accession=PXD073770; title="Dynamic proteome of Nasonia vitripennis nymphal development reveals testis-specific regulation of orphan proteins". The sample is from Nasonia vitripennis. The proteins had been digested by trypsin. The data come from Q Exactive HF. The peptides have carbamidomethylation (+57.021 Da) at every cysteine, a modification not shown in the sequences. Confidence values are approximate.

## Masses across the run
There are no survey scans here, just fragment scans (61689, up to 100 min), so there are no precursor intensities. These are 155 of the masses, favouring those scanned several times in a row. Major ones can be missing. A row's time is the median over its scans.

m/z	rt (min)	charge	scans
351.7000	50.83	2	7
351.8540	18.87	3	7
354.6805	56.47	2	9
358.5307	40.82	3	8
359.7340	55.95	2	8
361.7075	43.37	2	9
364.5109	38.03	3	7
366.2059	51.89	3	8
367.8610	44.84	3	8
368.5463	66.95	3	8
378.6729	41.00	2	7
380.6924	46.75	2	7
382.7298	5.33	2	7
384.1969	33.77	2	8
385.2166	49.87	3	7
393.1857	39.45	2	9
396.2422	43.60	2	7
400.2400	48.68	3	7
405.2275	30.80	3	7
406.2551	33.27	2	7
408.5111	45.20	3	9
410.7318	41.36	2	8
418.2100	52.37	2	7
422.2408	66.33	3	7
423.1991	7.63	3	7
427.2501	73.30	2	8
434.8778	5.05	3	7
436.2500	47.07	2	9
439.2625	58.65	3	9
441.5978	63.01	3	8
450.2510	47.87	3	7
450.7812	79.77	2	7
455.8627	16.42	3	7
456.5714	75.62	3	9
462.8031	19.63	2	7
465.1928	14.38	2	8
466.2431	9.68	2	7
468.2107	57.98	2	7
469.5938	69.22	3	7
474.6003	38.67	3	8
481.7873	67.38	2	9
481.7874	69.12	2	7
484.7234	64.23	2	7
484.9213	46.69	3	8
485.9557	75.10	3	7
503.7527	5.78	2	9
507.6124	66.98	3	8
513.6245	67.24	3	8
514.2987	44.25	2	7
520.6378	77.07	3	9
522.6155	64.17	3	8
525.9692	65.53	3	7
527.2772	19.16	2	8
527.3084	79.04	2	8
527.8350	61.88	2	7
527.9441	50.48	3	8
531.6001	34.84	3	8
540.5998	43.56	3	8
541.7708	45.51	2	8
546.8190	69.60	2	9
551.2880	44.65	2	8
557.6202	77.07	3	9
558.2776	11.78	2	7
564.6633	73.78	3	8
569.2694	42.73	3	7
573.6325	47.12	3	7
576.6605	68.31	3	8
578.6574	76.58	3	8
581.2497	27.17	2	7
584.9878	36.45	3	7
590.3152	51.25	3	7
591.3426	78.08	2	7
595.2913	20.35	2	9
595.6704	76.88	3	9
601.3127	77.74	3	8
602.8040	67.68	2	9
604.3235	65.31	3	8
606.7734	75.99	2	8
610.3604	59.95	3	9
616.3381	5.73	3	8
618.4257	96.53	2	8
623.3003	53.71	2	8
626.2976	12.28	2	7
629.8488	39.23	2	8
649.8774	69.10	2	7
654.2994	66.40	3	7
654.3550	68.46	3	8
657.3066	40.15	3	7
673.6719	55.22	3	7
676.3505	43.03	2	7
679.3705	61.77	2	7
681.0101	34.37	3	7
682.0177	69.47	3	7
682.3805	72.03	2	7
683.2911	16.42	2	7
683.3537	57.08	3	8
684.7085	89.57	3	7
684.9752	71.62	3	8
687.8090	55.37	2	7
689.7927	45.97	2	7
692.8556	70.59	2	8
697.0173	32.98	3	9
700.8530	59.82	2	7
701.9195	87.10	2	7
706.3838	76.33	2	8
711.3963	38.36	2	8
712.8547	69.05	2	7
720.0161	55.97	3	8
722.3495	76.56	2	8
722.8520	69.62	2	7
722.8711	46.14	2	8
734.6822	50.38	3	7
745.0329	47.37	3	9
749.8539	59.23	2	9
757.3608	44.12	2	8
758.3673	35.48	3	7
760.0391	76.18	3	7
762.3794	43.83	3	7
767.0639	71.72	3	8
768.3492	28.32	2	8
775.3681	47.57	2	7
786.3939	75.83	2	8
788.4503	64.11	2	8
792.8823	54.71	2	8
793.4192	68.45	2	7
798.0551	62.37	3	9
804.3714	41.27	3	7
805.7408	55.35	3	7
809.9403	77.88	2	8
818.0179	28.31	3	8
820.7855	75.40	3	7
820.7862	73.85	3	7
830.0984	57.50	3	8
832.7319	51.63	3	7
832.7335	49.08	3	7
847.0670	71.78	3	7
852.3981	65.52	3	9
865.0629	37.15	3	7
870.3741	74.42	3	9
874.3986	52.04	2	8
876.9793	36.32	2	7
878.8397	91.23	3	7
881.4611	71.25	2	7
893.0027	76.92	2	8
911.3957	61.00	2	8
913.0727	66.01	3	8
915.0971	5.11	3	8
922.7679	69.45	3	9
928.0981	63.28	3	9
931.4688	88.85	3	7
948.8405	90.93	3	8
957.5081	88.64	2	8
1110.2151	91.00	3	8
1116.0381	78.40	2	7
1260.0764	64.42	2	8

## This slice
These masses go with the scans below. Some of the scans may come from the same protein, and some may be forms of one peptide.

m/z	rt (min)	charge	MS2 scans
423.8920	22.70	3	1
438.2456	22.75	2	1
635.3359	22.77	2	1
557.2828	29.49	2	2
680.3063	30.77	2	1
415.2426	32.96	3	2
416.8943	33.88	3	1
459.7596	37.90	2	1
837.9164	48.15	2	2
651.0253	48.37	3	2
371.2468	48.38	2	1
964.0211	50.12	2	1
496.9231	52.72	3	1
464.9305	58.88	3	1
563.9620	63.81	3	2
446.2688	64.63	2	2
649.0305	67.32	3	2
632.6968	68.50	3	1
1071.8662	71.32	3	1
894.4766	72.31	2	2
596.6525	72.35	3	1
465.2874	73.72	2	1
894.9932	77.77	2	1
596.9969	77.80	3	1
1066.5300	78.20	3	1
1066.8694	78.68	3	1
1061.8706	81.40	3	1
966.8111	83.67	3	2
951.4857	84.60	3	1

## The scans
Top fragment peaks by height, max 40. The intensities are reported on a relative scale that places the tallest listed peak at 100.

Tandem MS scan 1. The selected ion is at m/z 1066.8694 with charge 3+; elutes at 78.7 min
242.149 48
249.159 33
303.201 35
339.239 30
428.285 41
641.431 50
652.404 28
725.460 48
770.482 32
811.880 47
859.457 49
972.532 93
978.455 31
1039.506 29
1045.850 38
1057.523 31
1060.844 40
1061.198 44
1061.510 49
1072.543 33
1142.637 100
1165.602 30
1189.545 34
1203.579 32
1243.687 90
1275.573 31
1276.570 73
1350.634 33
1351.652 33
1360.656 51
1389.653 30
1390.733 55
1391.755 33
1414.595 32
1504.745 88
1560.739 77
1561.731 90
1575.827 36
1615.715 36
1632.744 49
Matches:
1) KPLEALGM[Oxidation]TDMFSNAANFTGISDEPLKVGK as its M+1 isotope: leaning, 75%
2) KPLEALGMTDM[Oxidation]FSNAANFTGISDEPLKVGK as its M+1 isotope: doubtful, 15%
Localization is not certain.
Fragment matches under the best match:
1142.637	y11
972.532	y9
1243.687	y12
1390.733	y13
641.431	y6
242.149	int(ALG)
811.880	b15++
1060.844	prec-NH3+++
1575.827	y15
303.201	y3
1350.634	b12
1072.543	b10
1203.579	b11
770.482	y7
339.239	b3
652.404	b6

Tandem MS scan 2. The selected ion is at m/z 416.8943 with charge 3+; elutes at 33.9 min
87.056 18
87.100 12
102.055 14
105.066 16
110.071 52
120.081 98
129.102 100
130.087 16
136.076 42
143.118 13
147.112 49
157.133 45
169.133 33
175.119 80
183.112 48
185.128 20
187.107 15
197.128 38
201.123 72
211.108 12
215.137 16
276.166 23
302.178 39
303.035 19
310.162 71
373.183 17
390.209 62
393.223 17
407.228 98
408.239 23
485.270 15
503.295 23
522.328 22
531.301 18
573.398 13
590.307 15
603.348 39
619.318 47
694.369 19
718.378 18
Matches:
1) ALKGDFNINTR: confident, 99%
Fragment matches:
120.081	Imm-F
175.119	y1
390.209	y3
157.133	a2
276.166	y2
503.295	y4
185.128	b2
87.056	Imm-N
373.183	y3-NH3
485.270	b5

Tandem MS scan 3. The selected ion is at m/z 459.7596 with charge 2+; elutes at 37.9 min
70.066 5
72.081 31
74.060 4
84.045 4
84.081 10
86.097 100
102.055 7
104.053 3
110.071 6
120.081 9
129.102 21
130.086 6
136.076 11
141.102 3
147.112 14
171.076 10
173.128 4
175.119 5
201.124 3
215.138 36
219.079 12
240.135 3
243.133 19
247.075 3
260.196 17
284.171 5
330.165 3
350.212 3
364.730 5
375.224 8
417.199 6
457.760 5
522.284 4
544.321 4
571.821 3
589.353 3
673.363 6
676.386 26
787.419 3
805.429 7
Matches:
1) IESTIDLK: confident, 98%
Fragment matches:
86.097	Imm-L/I
215.138	a2
676.386	y6
129.102	y1-H2O
243.133	b2
260.196	y2
147.112	y1
84.081	Imm-K-NH3
375.224	y3
102.055	Imm-E
805.429	y7
417.199	int(STID)
130.086	y1-NH3
84.045	Imm-E-H2O
74.060	Imm-T
787.419	y7-H2O
330.165	b3
589.353	y5

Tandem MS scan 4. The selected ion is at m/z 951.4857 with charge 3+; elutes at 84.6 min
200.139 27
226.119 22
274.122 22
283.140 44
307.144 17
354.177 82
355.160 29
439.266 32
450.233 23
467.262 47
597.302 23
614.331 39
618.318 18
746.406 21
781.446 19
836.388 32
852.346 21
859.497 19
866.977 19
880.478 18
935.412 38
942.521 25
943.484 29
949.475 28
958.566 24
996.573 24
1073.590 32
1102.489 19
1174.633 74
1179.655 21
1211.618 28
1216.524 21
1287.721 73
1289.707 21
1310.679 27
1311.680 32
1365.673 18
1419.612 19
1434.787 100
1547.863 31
Matches:
1) KDALLLEVNPLAEDINGEYFALDCK as its M+2 isotope: tentative, 60%
2) none of these: tentative, 40%
Fragment matches:
996.573	b9
226.119	b2-H2O
1216.524	y10
1102.489	y9
307.144	y2

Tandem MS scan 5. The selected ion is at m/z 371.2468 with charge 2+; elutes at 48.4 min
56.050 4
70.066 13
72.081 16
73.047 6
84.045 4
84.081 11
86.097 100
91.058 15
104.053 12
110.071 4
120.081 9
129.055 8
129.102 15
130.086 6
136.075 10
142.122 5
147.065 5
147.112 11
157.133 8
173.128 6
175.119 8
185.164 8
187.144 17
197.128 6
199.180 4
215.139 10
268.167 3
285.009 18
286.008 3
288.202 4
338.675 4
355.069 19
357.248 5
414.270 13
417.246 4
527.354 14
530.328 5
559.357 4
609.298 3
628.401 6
Matches:
1) LTIGPLK: confident, 99%
Fragment matches:
86.097	Imm-L/I
187.144	a2
129.102	y1-H2O
527.354	y5
414.270	y4
70.066	Imm-P
84.081	Imm-K-NH3
147.112	y1
215.139	b2
130.086	y1-NH3
628.401	y6
197.128	b2-H2O
357.248	y3
268.167	int(IGP)

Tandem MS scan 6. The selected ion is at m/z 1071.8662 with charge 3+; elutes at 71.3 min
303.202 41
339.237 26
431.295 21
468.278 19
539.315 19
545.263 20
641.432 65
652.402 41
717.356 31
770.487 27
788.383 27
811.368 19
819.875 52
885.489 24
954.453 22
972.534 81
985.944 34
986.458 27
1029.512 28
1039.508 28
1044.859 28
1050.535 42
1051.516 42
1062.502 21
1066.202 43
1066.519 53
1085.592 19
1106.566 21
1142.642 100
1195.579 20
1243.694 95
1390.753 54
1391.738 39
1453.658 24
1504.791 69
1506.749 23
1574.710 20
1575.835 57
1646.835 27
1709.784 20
Matches:
1) KPLEALGM[Oxidation]TDM[Oxidation]FSNAANFTGISDEPLKVGK: confident, 99%
Fragment matches:
1142.642	y11
1243.694	y12
972.534	y9
1504.791	y14
641.432	y6
1575.835	y15
1390.753	y13
819.875	b15++
1066.202	prec-NH3+++
1050.535	prec-CH4SO+++
303.202	y3
652.402	b6
985.944	b18++
770.487	y7
339.237	b3
1453.658	b13
885.489	y8
431.295	y4
1709.784	b16
811.368	b15-NH3++
468.278	b4
539.315	b5

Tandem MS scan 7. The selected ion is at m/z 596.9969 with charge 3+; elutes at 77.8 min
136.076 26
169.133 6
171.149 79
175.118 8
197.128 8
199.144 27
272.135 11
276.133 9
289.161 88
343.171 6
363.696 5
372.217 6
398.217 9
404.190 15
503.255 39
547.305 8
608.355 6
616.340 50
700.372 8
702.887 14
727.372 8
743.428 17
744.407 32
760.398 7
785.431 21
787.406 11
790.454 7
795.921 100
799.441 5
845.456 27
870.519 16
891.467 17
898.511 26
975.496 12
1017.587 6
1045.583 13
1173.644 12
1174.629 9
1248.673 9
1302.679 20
Matches:
1) VVADRPFIFQIVDNR: confident, 99%
Fragment matches:
795.921	y13++
289.161	y2
171.149	a2
616.340	y5
503.255	y4
744.407	y6
845.456	y14++
199.144	b2
898.511	b8
785.431	b7
891.467	y7
870.519	a8
404.190	y3
702.887	y11++
1045.583	b9
1173.644	b10
787.406	y13-NH3++
272.135	y2-NH3
1248.673	y10
276.133	int(FQ)
175.118	y1
727.372	y6-NH3
760.398	y12++
343.171	int(ADR)
1017.587	a9
363.696	y6-H2O++
Likely interfering peptide: IHFPLVTYAPVISAEK [z=3] - b3 398.217, y5 547.305, b5 608.355, y7 743.428

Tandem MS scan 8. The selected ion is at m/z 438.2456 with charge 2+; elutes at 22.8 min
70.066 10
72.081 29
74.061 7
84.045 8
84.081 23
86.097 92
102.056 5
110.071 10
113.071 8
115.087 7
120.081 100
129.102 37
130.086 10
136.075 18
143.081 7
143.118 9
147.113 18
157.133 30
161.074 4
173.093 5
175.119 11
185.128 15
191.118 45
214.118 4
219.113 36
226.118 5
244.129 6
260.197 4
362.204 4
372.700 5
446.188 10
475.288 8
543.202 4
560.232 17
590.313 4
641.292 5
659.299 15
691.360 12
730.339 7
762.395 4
Matches:
1) LATDLNTK: confident, 99%
Fragment matches:
86.097	Imm-L/I
129.102	y1-H2O
157.133	a2
84.081	Imm-K-NH3
147.113	y1
185.128	b2
691.360	y6
130.086	y1-NH3
475.288	y4
74.061	Imm-T
372.700	y7-H2O++
362.204	y3
762.395	y7
590.313	y5

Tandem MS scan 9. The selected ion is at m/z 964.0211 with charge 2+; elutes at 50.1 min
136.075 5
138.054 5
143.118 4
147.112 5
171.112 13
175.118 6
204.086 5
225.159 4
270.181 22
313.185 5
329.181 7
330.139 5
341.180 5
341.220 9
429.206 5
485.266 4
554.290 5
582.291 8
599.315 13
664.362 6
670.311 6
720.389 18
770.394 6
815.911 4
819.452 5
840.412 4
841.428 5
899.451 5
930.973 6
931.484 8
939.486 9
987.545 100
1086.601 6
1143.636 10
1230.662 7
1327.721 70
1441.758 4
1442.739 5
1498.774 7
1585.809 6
Matches:
1) AVVASGNPSGVPAVSSSLQAK as its M+1 isotope: confident, 99%
Fragment matches:
987.545	y10
1327.721	y14
270.181	b3
720.389	y7
171.112	b2
599.315	b7
1143.636	y12
341.220	b4
939.486	b11
582.291	b7-NH3
1498.774	y16
1230.662	y13
329.181	y3-NH3
1585.809	y17
664.362	y14++
1086.601	y11
147.112	y1
341.180	int(PSGV)
819.452	y8
330.139	int(ASGN)
313.185	int(LQA)
1441.758	y15
840.412	b10
485.266	b6
143.118	a2

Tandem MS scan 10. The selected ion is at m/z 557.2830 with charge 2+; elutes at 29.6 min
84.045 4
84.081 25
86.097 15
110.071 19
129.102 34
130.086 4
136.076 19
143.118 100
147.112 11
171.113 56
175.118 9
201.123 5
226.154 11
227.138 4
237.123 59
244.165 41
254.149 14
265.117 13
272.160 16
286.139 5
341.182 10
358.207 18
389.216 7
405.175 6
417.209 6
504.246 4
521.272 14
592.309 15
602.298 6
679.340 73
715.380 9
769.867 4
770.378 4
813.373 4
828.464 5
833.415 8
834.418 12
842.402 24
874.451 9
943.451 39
Matches:
1) AVTYSAYNPK: confident, 99%
Fragment matches:
143.118	a2
679.340	y6
237.123	int(TY-CO)
171.113	b2
244.165	y2
943.451	y8
129.102	y1-H2O
84.081	Imm-K-NH3
842.402	y7
136.076	Imm-Y
358.207	y3
272.160	b3
592.309	y5
521.272	y4
254.149	b3-H2O
265.117	int(TY)
226.154	y2-H2O
147.112	y1
341.182	y3-NH3
417.209	b4-H2O
201.123	int(VT)
130.086	y1-NH3
227.138	y2-NH3
504.246	b5-H2O
Likely interfering peptide: ADVILNNQAR [z=2] - y1 175.118, b3 286.139, y5 602.298, y6 715.380, y7 828.464

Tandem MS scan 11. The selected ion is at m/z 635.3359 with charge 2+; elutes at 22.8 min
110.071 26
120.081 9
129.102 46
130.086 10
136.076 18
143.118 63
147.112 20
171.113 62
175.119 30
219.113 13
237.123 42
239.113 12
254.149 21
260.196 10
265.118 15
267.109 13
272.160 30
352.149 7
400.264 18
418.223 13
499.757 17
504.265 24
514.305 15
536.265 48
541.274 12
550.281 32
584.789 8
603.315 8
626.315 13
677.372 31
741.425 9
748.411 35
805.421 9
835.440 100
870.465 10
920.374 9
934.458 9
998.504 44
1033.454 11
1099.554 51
Compared with scan 10, this peptide measures about 156.11 Da heavier. Shared peaks include scan 10's b2 and b3. Shifted by that mass: scan 10's y2 to 400.264 (y3 here), y3 to 514.305 (y4 here), y4 to 677.372 (y5 here), y5 to 748.411 (y6 here), y6 to 835.440 (y7 here).
Matches:
1) AVTYSAYNPKR: confident, 99%
Fragment matches:
835.440	y7
143.118	a2
171.113	b2
1099.554	y9
998.504	y8
237.123	int(TY-CO)
748.411	y6
550.281	y9++
677.372	y5
175.119	y1
272.160	b3
254.149	b3-H2O
400.264	y3
136.076	Imm-Y
499.757	y8++
265.118	int(TY)
514.305	y4
418.223	y7++
541.274	y9-H2O++
352.149	int(TYS)

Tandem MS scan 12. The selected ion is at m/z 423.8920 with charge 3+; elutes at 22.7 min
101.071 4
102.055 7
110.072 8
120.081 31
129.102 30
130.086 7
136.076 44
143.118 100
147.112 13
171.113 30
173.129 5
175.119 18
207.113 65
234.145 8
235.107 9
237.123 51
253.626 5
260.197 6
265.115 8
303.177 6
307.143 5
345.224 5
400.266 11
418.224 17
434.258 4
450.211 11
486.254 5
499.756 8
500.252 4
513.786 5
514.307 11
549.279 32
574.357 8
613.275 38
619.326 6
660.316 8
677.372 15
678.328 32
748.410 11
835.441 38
Same neutral mass as scan 11, at another charge and at about the same time. Recurring here: that scan's y1, y3, y4, y5, y6, y7, y7++ and y8++.
Matches:
1) AVTYSAYNPKR: confident, 99%
Fragment matches:
143.118	a2
207.113	int(AY-CO)
136.076	Imm-Y
835.441	y7
171.113	b2
175.119	y1
418.224	y7++
677.372	y5
400.266	y3
514.307	y4
748.410	y6
235.107	int(AY)
499.756	y8++

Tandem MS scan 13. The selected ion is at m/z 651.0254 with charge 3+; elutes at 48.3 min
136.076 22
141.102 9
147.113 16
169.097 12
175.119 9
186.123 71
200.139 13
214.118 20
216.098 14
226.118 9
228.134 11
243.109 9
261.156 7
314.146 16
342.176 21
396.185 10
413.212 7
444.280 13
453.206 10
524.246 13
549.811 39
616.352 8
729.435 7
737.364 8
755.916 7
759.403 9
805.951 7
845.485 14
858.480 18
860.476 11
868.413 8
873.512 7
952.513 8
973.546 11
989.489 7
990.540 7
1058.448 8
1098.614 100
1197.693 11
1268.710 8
Matches: unassigned

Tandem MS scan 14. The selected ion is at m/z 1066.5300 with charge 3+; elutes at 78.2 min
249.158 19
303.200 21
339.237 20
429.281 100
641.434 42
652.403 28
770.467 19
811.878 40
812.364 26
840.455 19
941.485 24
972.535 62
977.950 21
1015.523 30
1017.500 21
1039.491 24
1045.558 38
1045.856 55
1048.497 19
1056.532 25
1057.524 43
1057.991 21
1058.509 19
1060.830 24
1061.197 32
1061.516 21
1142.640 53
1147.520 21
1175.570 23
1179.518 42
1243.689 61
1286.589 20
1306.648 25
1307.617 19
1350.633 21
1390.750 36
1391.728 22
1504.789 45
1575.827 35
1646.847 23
Against scan 6, this peptide measures about 16.01 Da lighter. Recurring here: scan 6's y3, y6, y9, y11, y12, y13, y14 and y15. Moved by the same mass, divided by the ion's charge: scan 6's b15++ to 811.878, b18++ to 977.950.
Matches:
1) KPLEALGMTDM[Oxidation]FSNAANFTGISDEPLKVGK: confident, 98%
Fragment matches:
972.535	y9
1243.689	y12
1142.640	y11
1504.789	y14
641.434	y6
811.878	b15++
1390.750	y13
1575.827	y15
652.403	b6
1056.532	b10
1646.847	y16
977.950	b18++
303.200	y3
1350.633	b12
339.237	b3
770.467	y7
840.455	b8

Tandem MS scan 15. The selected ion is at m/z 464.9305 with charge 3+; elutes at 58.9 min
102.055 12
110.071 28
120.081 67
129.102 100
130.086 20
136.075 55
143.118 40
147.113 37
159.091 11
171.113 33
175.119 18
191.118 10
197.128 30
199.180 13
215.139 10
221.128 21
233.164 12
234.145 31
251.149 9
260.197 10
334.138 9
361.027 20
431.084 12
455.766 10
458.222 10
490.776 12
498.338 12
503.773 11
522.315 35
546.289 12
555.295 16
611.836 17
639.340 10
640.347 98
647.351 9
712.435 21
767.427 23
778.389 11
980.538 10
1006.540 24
Matches:
1) LGLENVKEYISK: confident, 99%
Fragment matches:
129.102	y1-H2O
640.347	y11++
136.075	Imm-Y
143.118	a2
147.113	y1
171.113	b2
234.145	y2
767.427	y6
130.086	y1-NH3
611.836	y10++
555.295	y9++
490.776	y8++
546.289	y9-H2O++
102.055	Imm-E
980.538	y8
639.340	y5

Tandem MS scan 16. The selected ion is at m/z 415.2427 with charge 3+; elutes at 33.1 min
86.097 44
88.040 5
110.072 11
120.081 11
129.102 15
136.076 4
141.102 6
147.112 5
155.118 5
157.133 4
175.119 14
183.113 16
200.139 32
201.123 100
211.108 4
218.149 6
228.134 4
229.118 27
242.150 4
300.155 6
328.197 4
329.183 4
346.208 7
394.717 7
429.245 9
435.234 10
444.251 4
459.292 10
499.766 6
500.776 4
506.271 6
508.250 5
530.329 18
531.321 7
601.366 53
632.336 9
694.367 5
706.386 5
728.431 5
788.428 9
Matches:
1) IQAPNMKAIQK as its M+2 isotope: doubtful, 20%
2) KASQLPSDLKR as its M+1 isotope: doubtful, 10%
3) none of these: leaning, 70%
More than one peptide fits the precursor and some of the fragments.
Fragment matches under the best match:
86.097	Imm-L/I
129.102	y1-H2O
459.292	y4
506.271	b5-H2O
147.112	y1
242.150	b2
500.776	y9++

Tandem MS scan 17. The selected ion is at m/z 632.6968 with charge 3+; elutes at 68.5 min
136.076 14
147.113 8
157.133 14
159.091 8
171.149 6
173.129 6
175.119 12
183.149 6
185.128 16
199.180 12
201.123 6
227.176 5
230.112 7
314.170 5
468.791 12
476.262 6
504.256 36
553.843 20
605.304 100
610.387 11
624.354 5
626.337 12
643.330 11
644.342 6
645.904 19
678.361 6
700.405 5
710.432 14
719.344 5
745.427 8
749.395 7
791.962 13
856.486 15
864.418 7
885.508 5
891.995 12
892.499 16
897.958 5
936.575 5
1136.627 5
Matches:
1) IAEYEAIGIPGGPIAIRR: confident, 99%
Fragment matches:
553.843	y11++
645.904	y13++
185.128	b2
892.499	y17++ M+1
856.486	y16++
136.076	Imm-Y
710.432	y14++
157.133	a2
791.962	y15++
468.791	y9++
175.119	y1
891.995	y17++
610.387	y12++
936.575	y9
314.170	b3

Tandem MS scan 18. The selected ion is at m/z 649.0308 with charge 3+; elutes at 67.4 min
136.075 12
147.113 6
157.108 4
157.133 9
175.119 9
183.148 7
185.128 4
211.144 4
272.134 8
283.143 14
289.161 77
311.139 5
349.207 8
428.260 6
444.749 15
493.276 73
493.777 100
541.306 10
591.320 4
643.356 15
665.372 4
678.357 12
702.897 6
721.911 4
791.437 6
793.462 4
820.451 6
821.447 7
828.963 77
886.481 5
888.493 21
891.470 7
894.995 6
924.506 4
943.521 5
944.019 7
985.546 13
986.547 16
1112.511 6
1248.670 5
Against scan 7, the neutral mass is about 156.10 Da heavier. Recurring here: scan 7's y1, y2, y7, y10 and y11++.
Matches:
1) RVVADRPFIFQIVDNR: confident, 99%
Fragment matches:
493.777	y8-H2O++
289.161	y2
828.963	b14++
986.547	y8-H2O
643.356	prec-NH3+++
541.306	b5
175.119	y1
349.207	b6++
272.134	y2-NH3
891.470	y7
820.451	b14-NH3++
894.995	y15++
702.897	y11++
1248.670	y10
886.481	y15-NH3++
721.911	b12++
665.372	b11++
924.506	b8-NH3
157.108	y1-H2O

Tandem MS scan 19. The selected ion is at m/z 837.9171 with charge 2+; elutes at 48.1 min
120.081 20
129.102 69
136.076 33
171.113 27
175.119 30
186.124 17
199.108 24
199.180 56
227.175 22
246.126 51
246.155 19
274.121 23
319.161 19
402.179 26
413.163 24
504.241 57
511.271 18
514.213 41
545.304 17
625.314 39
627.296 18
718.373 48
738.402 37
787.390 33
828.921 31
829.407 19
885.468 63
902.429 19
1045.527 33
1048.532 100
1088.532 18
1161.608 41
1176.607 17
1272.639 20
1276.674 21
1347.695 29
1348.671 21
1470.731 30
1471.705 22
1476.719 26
Matches:
1) TPEGEIYFINHQAR: confident, 99%
Fragment matches:
1048.532	y8
885.468	y7
1161.608	y9
514.213	b5
625.314	y5
738.402	y6
787.390	y13++
136.076	Imm-Y
828.921	prec-H2O++
175.119	y1
1347.695	y11
171.113	a2
1476.719	y12
199.108	b2
413.163	int(PEGE)
120.081	Imm-F
1272.639	y10-H2O
829.407	prec-NH3++
246.155	y2
627.296	b6
511.271	y4
Likely interfering peptide: CLQNLNNVTIGQDGK [z=2] - b2 274.121, y3 319.161, b3 402.179, y5 504.241, y7 718.373, y10 1045.527

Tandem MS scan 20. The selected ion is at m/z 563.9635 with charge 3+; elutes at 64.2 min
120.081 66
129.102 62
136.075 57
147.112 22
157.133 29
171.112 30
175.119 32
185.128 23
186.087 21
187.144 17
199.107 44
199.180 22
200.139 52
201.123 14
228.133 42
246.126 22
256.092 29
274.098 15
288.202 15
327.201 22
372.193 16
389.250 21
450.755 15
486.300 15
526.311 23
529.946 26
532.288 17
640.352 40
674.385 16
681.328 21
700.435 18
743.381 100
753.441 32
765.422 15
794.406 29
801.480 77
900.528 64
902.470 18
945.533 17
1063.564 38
Matches:
1) TPEGQIYFLNHLTR as its M+1 isotope: confident, 98%
Fragment matches:
120.081	Imm-F
136.075	Imm-Y
199.107	b2
640.352	y5
1063.564	y8
753.441	y6
175.119	y1
171.112	a2
529.946	y13+++
526.311	y4
389.250	y3
532.288	y8++
450.755	y7++

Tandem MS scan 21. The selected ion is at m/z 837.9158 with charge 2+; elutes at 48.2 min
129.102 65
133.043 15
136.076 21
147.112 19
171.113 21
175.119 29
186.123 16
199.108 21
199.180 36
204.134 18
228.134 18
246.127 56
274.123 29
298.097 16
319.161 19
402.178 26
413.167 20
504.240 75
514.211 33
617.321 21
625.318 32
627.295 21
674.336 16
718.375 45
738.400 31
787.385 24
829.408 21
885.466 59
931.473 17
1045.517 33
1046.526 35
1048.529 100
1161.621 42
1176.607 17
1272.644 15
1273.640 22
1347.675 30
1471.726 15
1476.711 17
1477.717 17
Same precursor as scan 19 and at about the same time. Shared peaks include that scan's y5, y6, y7, y8, y9, y11, y12 and y13++.
Matches:
1) TPEGEIYFINHQAR: confident, 99%
Fragment matches:
1048.529	y8
885.466	y7
1161.621	y9
514.211	b5
625.318	y5
738.400	y6
1347.675	y11
175.119	y1
787.385	y13++
1273.640	y10-NH3
199.108	b2
171.113	a2
627.295	b6
829.408	prec-NH3++
136.076	Imm-Y
413.167	int(PEGE)
228.134	int(IN)
1477.717	y12 M+1
1476.711	y12
674.336	y11++
1272.644	y10-H2O
Likely interfering peptide: CLQNLNNVTIGQDGK [z=2] - y1 147.112, y2 204.134, b2 274.123, y3 319.161, b3 402.178, y5 504.240, y6 617.321, y7 718.375, y10 1045.517

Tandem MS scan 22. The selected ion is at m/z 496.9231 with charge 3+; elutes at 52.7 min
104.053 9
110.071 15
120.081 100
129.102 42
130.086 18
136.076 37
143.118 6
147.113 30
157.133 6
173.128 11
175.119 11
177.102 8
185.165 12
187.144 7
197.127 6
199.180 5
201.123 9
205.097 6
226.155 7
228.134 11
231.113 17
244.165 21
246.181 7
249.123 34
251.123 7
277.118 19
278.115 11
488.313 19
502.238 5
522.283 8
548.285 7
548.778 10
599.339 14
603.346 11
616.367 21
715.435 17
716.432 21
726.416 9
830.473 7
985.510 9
Matches:
1) FEVQCVELHSLK: fairly confident, 90%
Fragment matches:
120.081	Imm-F
129.102	y1-H2O
249.123	a2
147.113	y1
277.118	b2
130.086	y1-NH3
110.071	Imm-H
548.778	y9-NH3++
985.510	y8
726.416	y6
548.285	y9-H2O++

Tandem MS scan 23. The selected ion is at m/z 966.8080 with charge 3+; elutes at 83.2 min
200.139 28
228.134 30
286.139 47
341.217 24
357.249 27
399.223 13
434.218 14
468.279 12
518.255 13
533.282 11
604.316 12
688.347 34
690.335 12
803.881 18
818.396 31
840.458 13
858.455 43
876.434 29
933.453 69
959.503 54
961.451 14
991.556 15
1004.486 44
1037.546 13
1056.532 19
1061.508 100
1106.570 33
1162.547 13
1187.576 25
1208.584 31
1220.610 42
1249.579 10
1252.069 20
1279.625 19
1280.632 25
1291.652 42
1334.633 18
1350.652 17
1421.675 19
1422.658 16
Matches:
1) KPLEALGMTDMFSNAANFTGISDEPLK as its M+1 isotope: confident, 99%
Fragment matches:
959.503	y9
858.455	y8
1220.610	y11
1291.652	y12
688.347	y6
1106.570	y10
357.249	y3
1187.576	b11
1056.532	b10
1421.675	b13
1334.633	b12
803.881	b15++
961.451	b18-NH3++
840.458	b8
468.279	b4

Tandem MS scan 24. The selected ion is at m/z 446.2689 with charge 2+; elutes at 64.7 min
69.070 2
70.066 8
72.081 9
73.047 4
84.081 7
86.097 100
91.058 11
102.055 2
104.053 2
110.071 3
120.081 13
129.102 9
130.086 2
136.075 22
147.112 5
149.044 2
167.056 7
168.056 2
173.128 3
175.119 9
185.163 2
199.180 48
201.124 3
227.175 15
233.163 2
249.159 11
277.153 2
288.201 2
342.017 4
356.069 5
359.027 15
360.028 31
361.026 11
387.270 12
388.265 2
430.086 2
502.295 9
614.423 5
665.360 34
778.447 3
Matches:
1) LLYDVLR: confident, 99%
Fragment matches:
86.097	Imm-L/I
199.180	a2
665.360	y5
136.075	Imm-Y
227.175	b2
387.270	y3
249.159	int(LY-CO)
175.119	y1
72.081	Imm-V
502.295	y4
778.447	y6
277.153	int(LY)
288.201	y2

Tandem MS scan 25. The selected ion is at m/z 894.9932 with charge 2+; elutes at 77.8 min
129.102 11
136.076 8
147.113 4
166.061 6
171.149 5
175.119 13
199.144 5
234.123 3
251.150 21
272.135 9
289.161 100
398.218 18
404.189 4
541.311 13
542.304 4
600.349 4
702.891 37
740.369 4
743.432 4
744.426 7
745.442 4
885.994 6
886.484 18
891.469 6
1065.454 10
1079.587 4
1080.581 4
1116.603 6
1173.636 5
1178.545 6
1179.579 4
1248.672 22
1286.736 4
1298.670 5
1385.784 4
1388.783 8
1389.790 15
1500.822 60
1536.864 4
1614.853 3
The same neutral mass as scan 7, in a different charge state and at about the same time. The peaks in common include that scan's b2, b10, y1, y2, y3, y7, y10 and y11++.
Matches:
1) VVADRPFIFQIVDNR: confident, 99%
Fragment matches:
289.161	y2
1500.822	b13
702.891	y11++
1248.672	y10
886.484	prec-NH3++
541.311	b5
175.119	y1
272.135	y2-NH3
885.994	prec-H2O++
891.469	y7
171.149	a2
1173.636	b10
199.144	b2
1385.784	b12
1286.736	b11
404.189	y3
1614.853	b14

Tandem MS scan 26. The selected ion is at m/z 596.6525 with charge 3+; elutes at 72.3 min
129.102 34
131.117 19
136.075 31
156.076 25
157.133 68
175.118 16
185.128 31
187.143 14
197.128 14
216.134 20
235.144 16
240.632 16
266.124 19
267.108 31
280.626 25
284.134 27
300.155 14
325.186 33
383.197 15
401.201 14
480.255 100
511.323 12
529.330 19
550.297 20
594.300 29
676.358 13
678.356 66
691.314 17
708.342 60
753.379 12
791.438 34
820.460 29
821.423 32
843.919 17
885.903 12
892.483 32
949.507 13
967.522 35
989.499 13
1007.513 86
Matches:
1) SKVTIFSGFLNNPVQH: confident, 99%
Fragment matches:
480.255	y4
708.342	y6
967.522	b9
325.186	int(PVQ)
821.423	y7
267.108	y2-NH3
594.300	y5
820.460	b8
284.134	y2
156.076	y1
216.134	b2
266.124	y2-H2O
529.330	b5
691.314	y6-NH3
240.632	y4++
383.197	y3
197.128	int(PV)
949.507	b9-H2O
511.323	b5-H2O

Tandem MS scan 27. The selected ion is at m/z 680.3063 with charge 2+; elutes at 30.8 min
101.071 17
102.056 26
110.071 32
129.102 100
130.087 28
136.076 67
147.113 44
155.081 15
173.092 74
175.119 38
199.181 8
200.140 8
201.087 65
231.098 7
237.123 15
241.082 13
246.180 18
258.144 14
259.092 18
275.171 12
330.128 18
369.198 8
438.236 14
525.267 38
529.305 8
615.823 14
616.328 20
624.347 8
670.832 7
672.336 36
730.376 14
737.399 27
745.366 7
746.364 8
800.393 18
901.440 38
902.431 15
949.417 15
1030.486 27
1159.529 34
Matches:
1) AEEETQFSYQK: confident, 99%
Fragment matches:
129.102	y1-H2O
173.092	a2
136.076	Imm-Y
201.087	b2
147.113	y1
901.440	y7
525.267	y4
672.336	y5
1159.529	y9
130.087	y1-NH3
1030.486	y8
102.056	Imm-E
330.128	b3
800.393	y6
259.092	int(EE)
101.071	Imm-Q
438.236	y3
258.144	y2-NH3
241.082	int(EE-H2O)
275.171	y2
231.098	int(ET)

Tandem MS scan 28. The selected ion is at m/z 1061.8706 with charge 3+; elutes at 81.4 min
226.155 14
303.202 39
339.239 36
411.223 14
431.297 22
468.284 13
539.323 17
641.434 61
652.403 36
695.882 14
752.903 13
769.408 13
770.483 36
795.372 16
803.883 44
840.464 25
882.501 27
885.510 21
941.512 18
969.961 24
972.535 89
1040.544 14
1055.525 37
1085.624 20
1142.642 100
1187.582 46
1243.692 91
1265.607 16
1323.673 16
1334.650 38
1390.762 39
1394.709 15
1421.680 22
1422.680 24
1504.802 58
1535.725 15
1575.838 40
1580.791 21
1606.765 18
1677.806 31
Matches:
1) KPLEALGMTDMFSNAANFTGISDEPLKVGK as its M+2 isotope: confident, 99%
Fragment matches:
1142.642	y11
1243.692	y12
972.535	y9
641.434	y6
1504.802	y14
1187.582	b11
803.883	b15++
1575.838	y15
303.202	y3
1390.762	y13
1334.650	b12
1055.525	prec-NH3+++
652.403	b6
339.239	b3
770.483	y7
1677.806	b16
840.464	b8
1422.680	b13 M+1
969.961	b18++
1421.680	b13
431.297	y4
885.510	y8
1085.624	y10
1606.765	b15
941.512	b9
539.323	b5
795.372	b15-NH3++
1265.607	y24++
1535.725	b14
695.882	y13++
411.223	int(PLEA)
226.155	b2
752.903	y14++
468.284	b4

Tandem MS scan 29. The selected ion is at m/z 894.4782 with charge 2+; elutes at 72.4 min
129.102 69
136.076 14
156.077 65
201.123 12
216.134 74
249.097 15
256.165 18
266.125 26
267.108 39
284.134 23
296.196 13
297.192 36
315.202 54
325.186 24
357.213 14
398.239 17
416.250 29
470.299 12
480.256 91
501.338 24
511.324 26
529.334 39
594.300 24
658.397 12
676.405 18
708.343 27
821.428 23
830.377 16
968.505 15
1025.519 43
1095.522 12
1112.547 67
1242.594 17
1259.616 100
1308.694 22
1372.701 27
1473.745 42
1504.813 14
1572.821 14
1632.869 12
The same neutral mass as scan 26, at another charge and at about the same time. The peaks in common include scan 26's b2, b5, y1, y2, y4, y5, y6 and y7.
Matches:
1) SKVTIFSGFLNNPVQH: confident, 99%
Fragment matches:
1259.616	y11
480.256	y4
216.134	b2
1112.547	y10
156.077	y1
315.202	b3
1025.519	y9
1473.745	y13
529.334	b5
267.108	y2-NH3
297.192	b3-H2O
416.250	b4
1372.701	y12
708.343	y6
511.324	b5-H2O
266.125	y2-H2O
325.186	int(PVQ)
594.300	y5
501.338	a5
284.134	y2
821.428	y7
1308.694	b12
676.405	b6
398.239	b4-H2O
1242.594	y11-NH3
1504.813	b14
1572.821	y14
201.123	int(VT)
1095.522	y10-NH3
658.397	b6-H2O
1632.869	b15

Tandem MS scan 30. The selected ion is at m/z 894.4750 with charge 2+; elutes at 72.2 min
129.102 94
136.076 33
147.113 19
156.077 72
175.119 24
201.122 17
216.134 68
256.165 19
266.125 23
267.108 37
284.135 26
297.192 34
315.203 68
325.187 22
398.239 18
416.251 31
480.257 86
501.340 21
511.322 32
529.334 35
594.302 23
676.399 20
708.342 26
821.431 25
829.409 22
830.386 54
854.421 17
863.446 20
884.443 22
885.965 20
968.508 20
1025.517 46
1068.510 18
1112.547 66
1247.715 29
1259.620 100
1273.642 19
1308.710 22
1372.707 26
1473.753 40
Same neutral mass as scan 26, in a different charge state and at about the same time. The peaks in common include that scan's b2, b5, y1, y2, y4, y5, y6 and y7.
Matches:
1) SKVTIFSGFLNNPVQH: confident, 99%
Fragment matches:
1259.620	y11
480.257	y4
156.077	y1
216.134	b2
315.203	b3
1112.547	y10
1025.517	y9
1473.753	y13
267.108	y2-NH3
529.334	b5
297.192	b3-H2O
511.322	b5-H2O
416.251	b4
1372.707	y12
708.342	y6
284.135	y2
821.431	y7
266.125	y2-H2O
594.302	y5
325.187	int(PVQ)
1308.710	b12
501.340	a5
968.508	y8
885.965	prec-NH3++
676.399	b6
398.239	b4-H2O
201.122	int(VT)

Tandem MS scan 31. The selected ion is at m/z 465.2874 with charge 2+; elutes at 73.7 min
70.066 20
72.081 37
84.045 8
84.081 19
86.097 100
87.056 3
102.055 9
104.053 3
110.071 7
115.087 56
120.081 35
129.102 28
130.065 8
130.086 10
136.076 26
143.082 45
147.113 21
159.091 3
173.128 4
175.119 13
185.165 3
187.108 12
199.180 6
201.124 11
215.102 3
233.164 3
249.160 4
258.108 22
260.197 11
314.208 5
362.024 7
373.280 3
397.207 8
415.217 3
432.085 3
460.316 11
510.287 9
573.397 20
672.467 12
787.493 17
Matches:
1) AADVLSLLK: confident, 99%
Fragment matches:
86.097	Imm-L/I
115.087	a2
143.082	b2
72.081	Imm-V
129.102	y1-H2O
258.108	b3
147.113	y1
573.397	y5
84.081	Imm-K-NH3
787.493	y7
672.467	y6
187.108	int(DV-CO)
460.316	y4
260.197	y2
201.124	int(LS)
130.086	y1-NH3
314.208	int(LSL)
173.128	int(LS-CO)
373.280	y3
215.102	int(DV)
415.217	int(DVLS)

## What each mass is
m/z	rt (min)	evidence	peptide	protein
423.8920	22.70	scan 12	AVTYSAYNPKR	Serpin domain-containing protein (A0A7M7H1M7)
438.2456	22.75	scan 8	LATDLNTK	Succinate--CoA ligase [ADP-forming] subunit beta, mitochondrial (A0A7M7J8D2)
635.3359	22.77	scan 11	AVTYSAYNPKR	Serpin domain-containing protein (A0A7M7H1M7)
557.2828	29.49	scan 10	AVTYSAYNPK	Serpin domain-containing protein (A0A7M7H1M7)
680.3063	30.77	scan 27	AEEETQFSYQK	Structural maintenance of chromosomes protein (A0A7M6UUX6)
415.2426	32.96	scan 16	IQAPNMKAIQK as its M+2 isotope (only a guess)	Structural maintenance of chromosomes protein (A0A7M6UUX6), if the peptide is right
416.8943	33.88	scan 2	ALKGDFNINTR	Mitotic spindle assembly checkpoint protein MAD1 (A0A7M7Q9J7)
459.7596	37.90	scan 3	IESTIDLK	Serpin domain-containing protein (A0A7M7H1M7)
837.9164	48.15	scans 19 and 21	TPEGEIYFINHQAR	WW domain-containing protein (A0A7M7T7H1)
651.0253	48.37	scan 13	unassigned	-
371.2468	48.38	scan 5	LTIGPLK	Structural maintenance of chromosomes protein (A0A7M6UUX6)
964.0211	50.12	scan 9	AVVASGNPSGVPAVSSSLQAK as its M+1 isotope	Mitotic spindle assembly checkpoint protein MAD1 (A0A7M7Q9J7)
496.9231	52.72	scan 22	FEVQCVELHSLK	Mitotic spindle assembly checkpoint protein MAD1 (A0A7M7Q9J7)
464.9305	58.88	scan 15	LGLENVKEYISK	Succinate--CoA ligase [ADP-forming] subunit beta, mitochondrial (A0A7M7J8D2)
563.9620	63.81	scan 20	TPEGQIYFLNHLTR as its M+1 isotope	WW domain-containing protein (A0A7M7T7H1)
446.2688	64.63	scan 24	LLYDVLR	Structural maintenance of chromosomes protein (A0A7M6UUX6)
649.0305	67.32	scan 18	RVVADRPFIFQIVDNR	Serpin domain-containing protein (A0A7M7H1M7)
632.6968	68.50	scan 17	IAEYEAIGIPGGPIAIRR	Mitotic spindle assembly checkpoint protein MAD1 (A0A7M7Q9J7)
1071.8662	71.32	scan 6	KPLEALGM[Oxidation]TDM[Oxidation]FSNAANFTGISDEPLKVGK	Serpin domain-containing protein (A0A7M7H1M7)
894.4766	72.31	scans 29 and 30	SKVTIFSGFLNNPVQH	Serpin domain-containing protein (A0A7M7H1M7)
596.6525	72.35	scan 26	SKVTIFSGFLNNPVQH	Serpin domain-containing protein (A0A7M7H1M7)
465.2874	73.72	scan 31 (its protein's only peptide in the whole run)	AADVLSLLK	RB1-inducible coiled-coil protein 1 (A0A7M7QCN0) (rests on one peptide)
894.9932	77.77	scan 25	VVADRPFIFQIVDNR	Serpin domain-containing protein (A0A7M7H1M7)
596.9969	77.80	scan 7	VVADRPFIFQIVDNR	Serpin domain-containing protein (A0A7M7H1M7)
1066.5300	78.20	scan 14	KPLEALGMTDM[Oxidation]FSNAANFTGISDEPLKVGK	Serpin domain-containing protein (A0A7M7H1M7)
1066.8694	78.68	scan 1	KPLEALGM[Oxidation]TDMFSNAANFTGISDEPLKVGK as its M+1 isotope (site uncertain)	Serpin domain-containing protein (A0A7M7H1M7)
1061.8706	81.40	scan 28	KPLEALGMTDMFSNAANFTGISDEPLKVGK as its M+2 isotope	Serpin domain-containing protein (A0A7M7H1M7)
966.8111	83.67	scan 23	KPLEALGMTDMFSNAANFTGISDEPLK as its M+1 isotope	Serpin domain-containing protein (A0A7M7H1M7)
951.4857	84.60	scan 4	KDALLLEVNPLAEDINGEYFALDCK as its M+2 isotope (uncertain)	Succinate--CoA ligase [ADP-forming] subunit beta, mitochondrial (A0A7M7J8D2), if the peptide is right

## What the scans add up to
- Scans 1, 3, 6, 7, 10, 11, 12, 14, 18, 23, 25, 26, 28, 29 and 30: 8 peptides of Serpin domain-containing protein (A0A7M7H1M7). These scans cover residues 297-334 and 358-399 of its 399 residues.
- Scans 2, 9, 17 and 22: 4 peptides of Mitotic spindle assembly checkpoint protein MAD1 (A0A7M7Q9J7). These scans cover residues 243-254, 342-359, 512-522 and 554-574 of its 691 residues.
- Scans 5, 24 and 27: 3 peptides of Structural maintenance of chromosomes protein (A0A7M6UUX6). These scans cover residues 20-26, 179-189 and 596-602 of its 1227 residues. Scan 16 may belong here too.
- Scans 8 and 15: 2 peptides of Succinate--CoA ligase [ADP-forming] subunit beta, mitochondrial (A0A7M7J8D2). These scans cover residues 535-542 and 675-686 of its 913 residues. Scan 4 may belong here too.
- Scans 19, 20 and 21: 2 peptides of WW domain-containing protein (A0A7M7T7H1). These scans cover residues 194-207 and 259-272 of its 469 residues.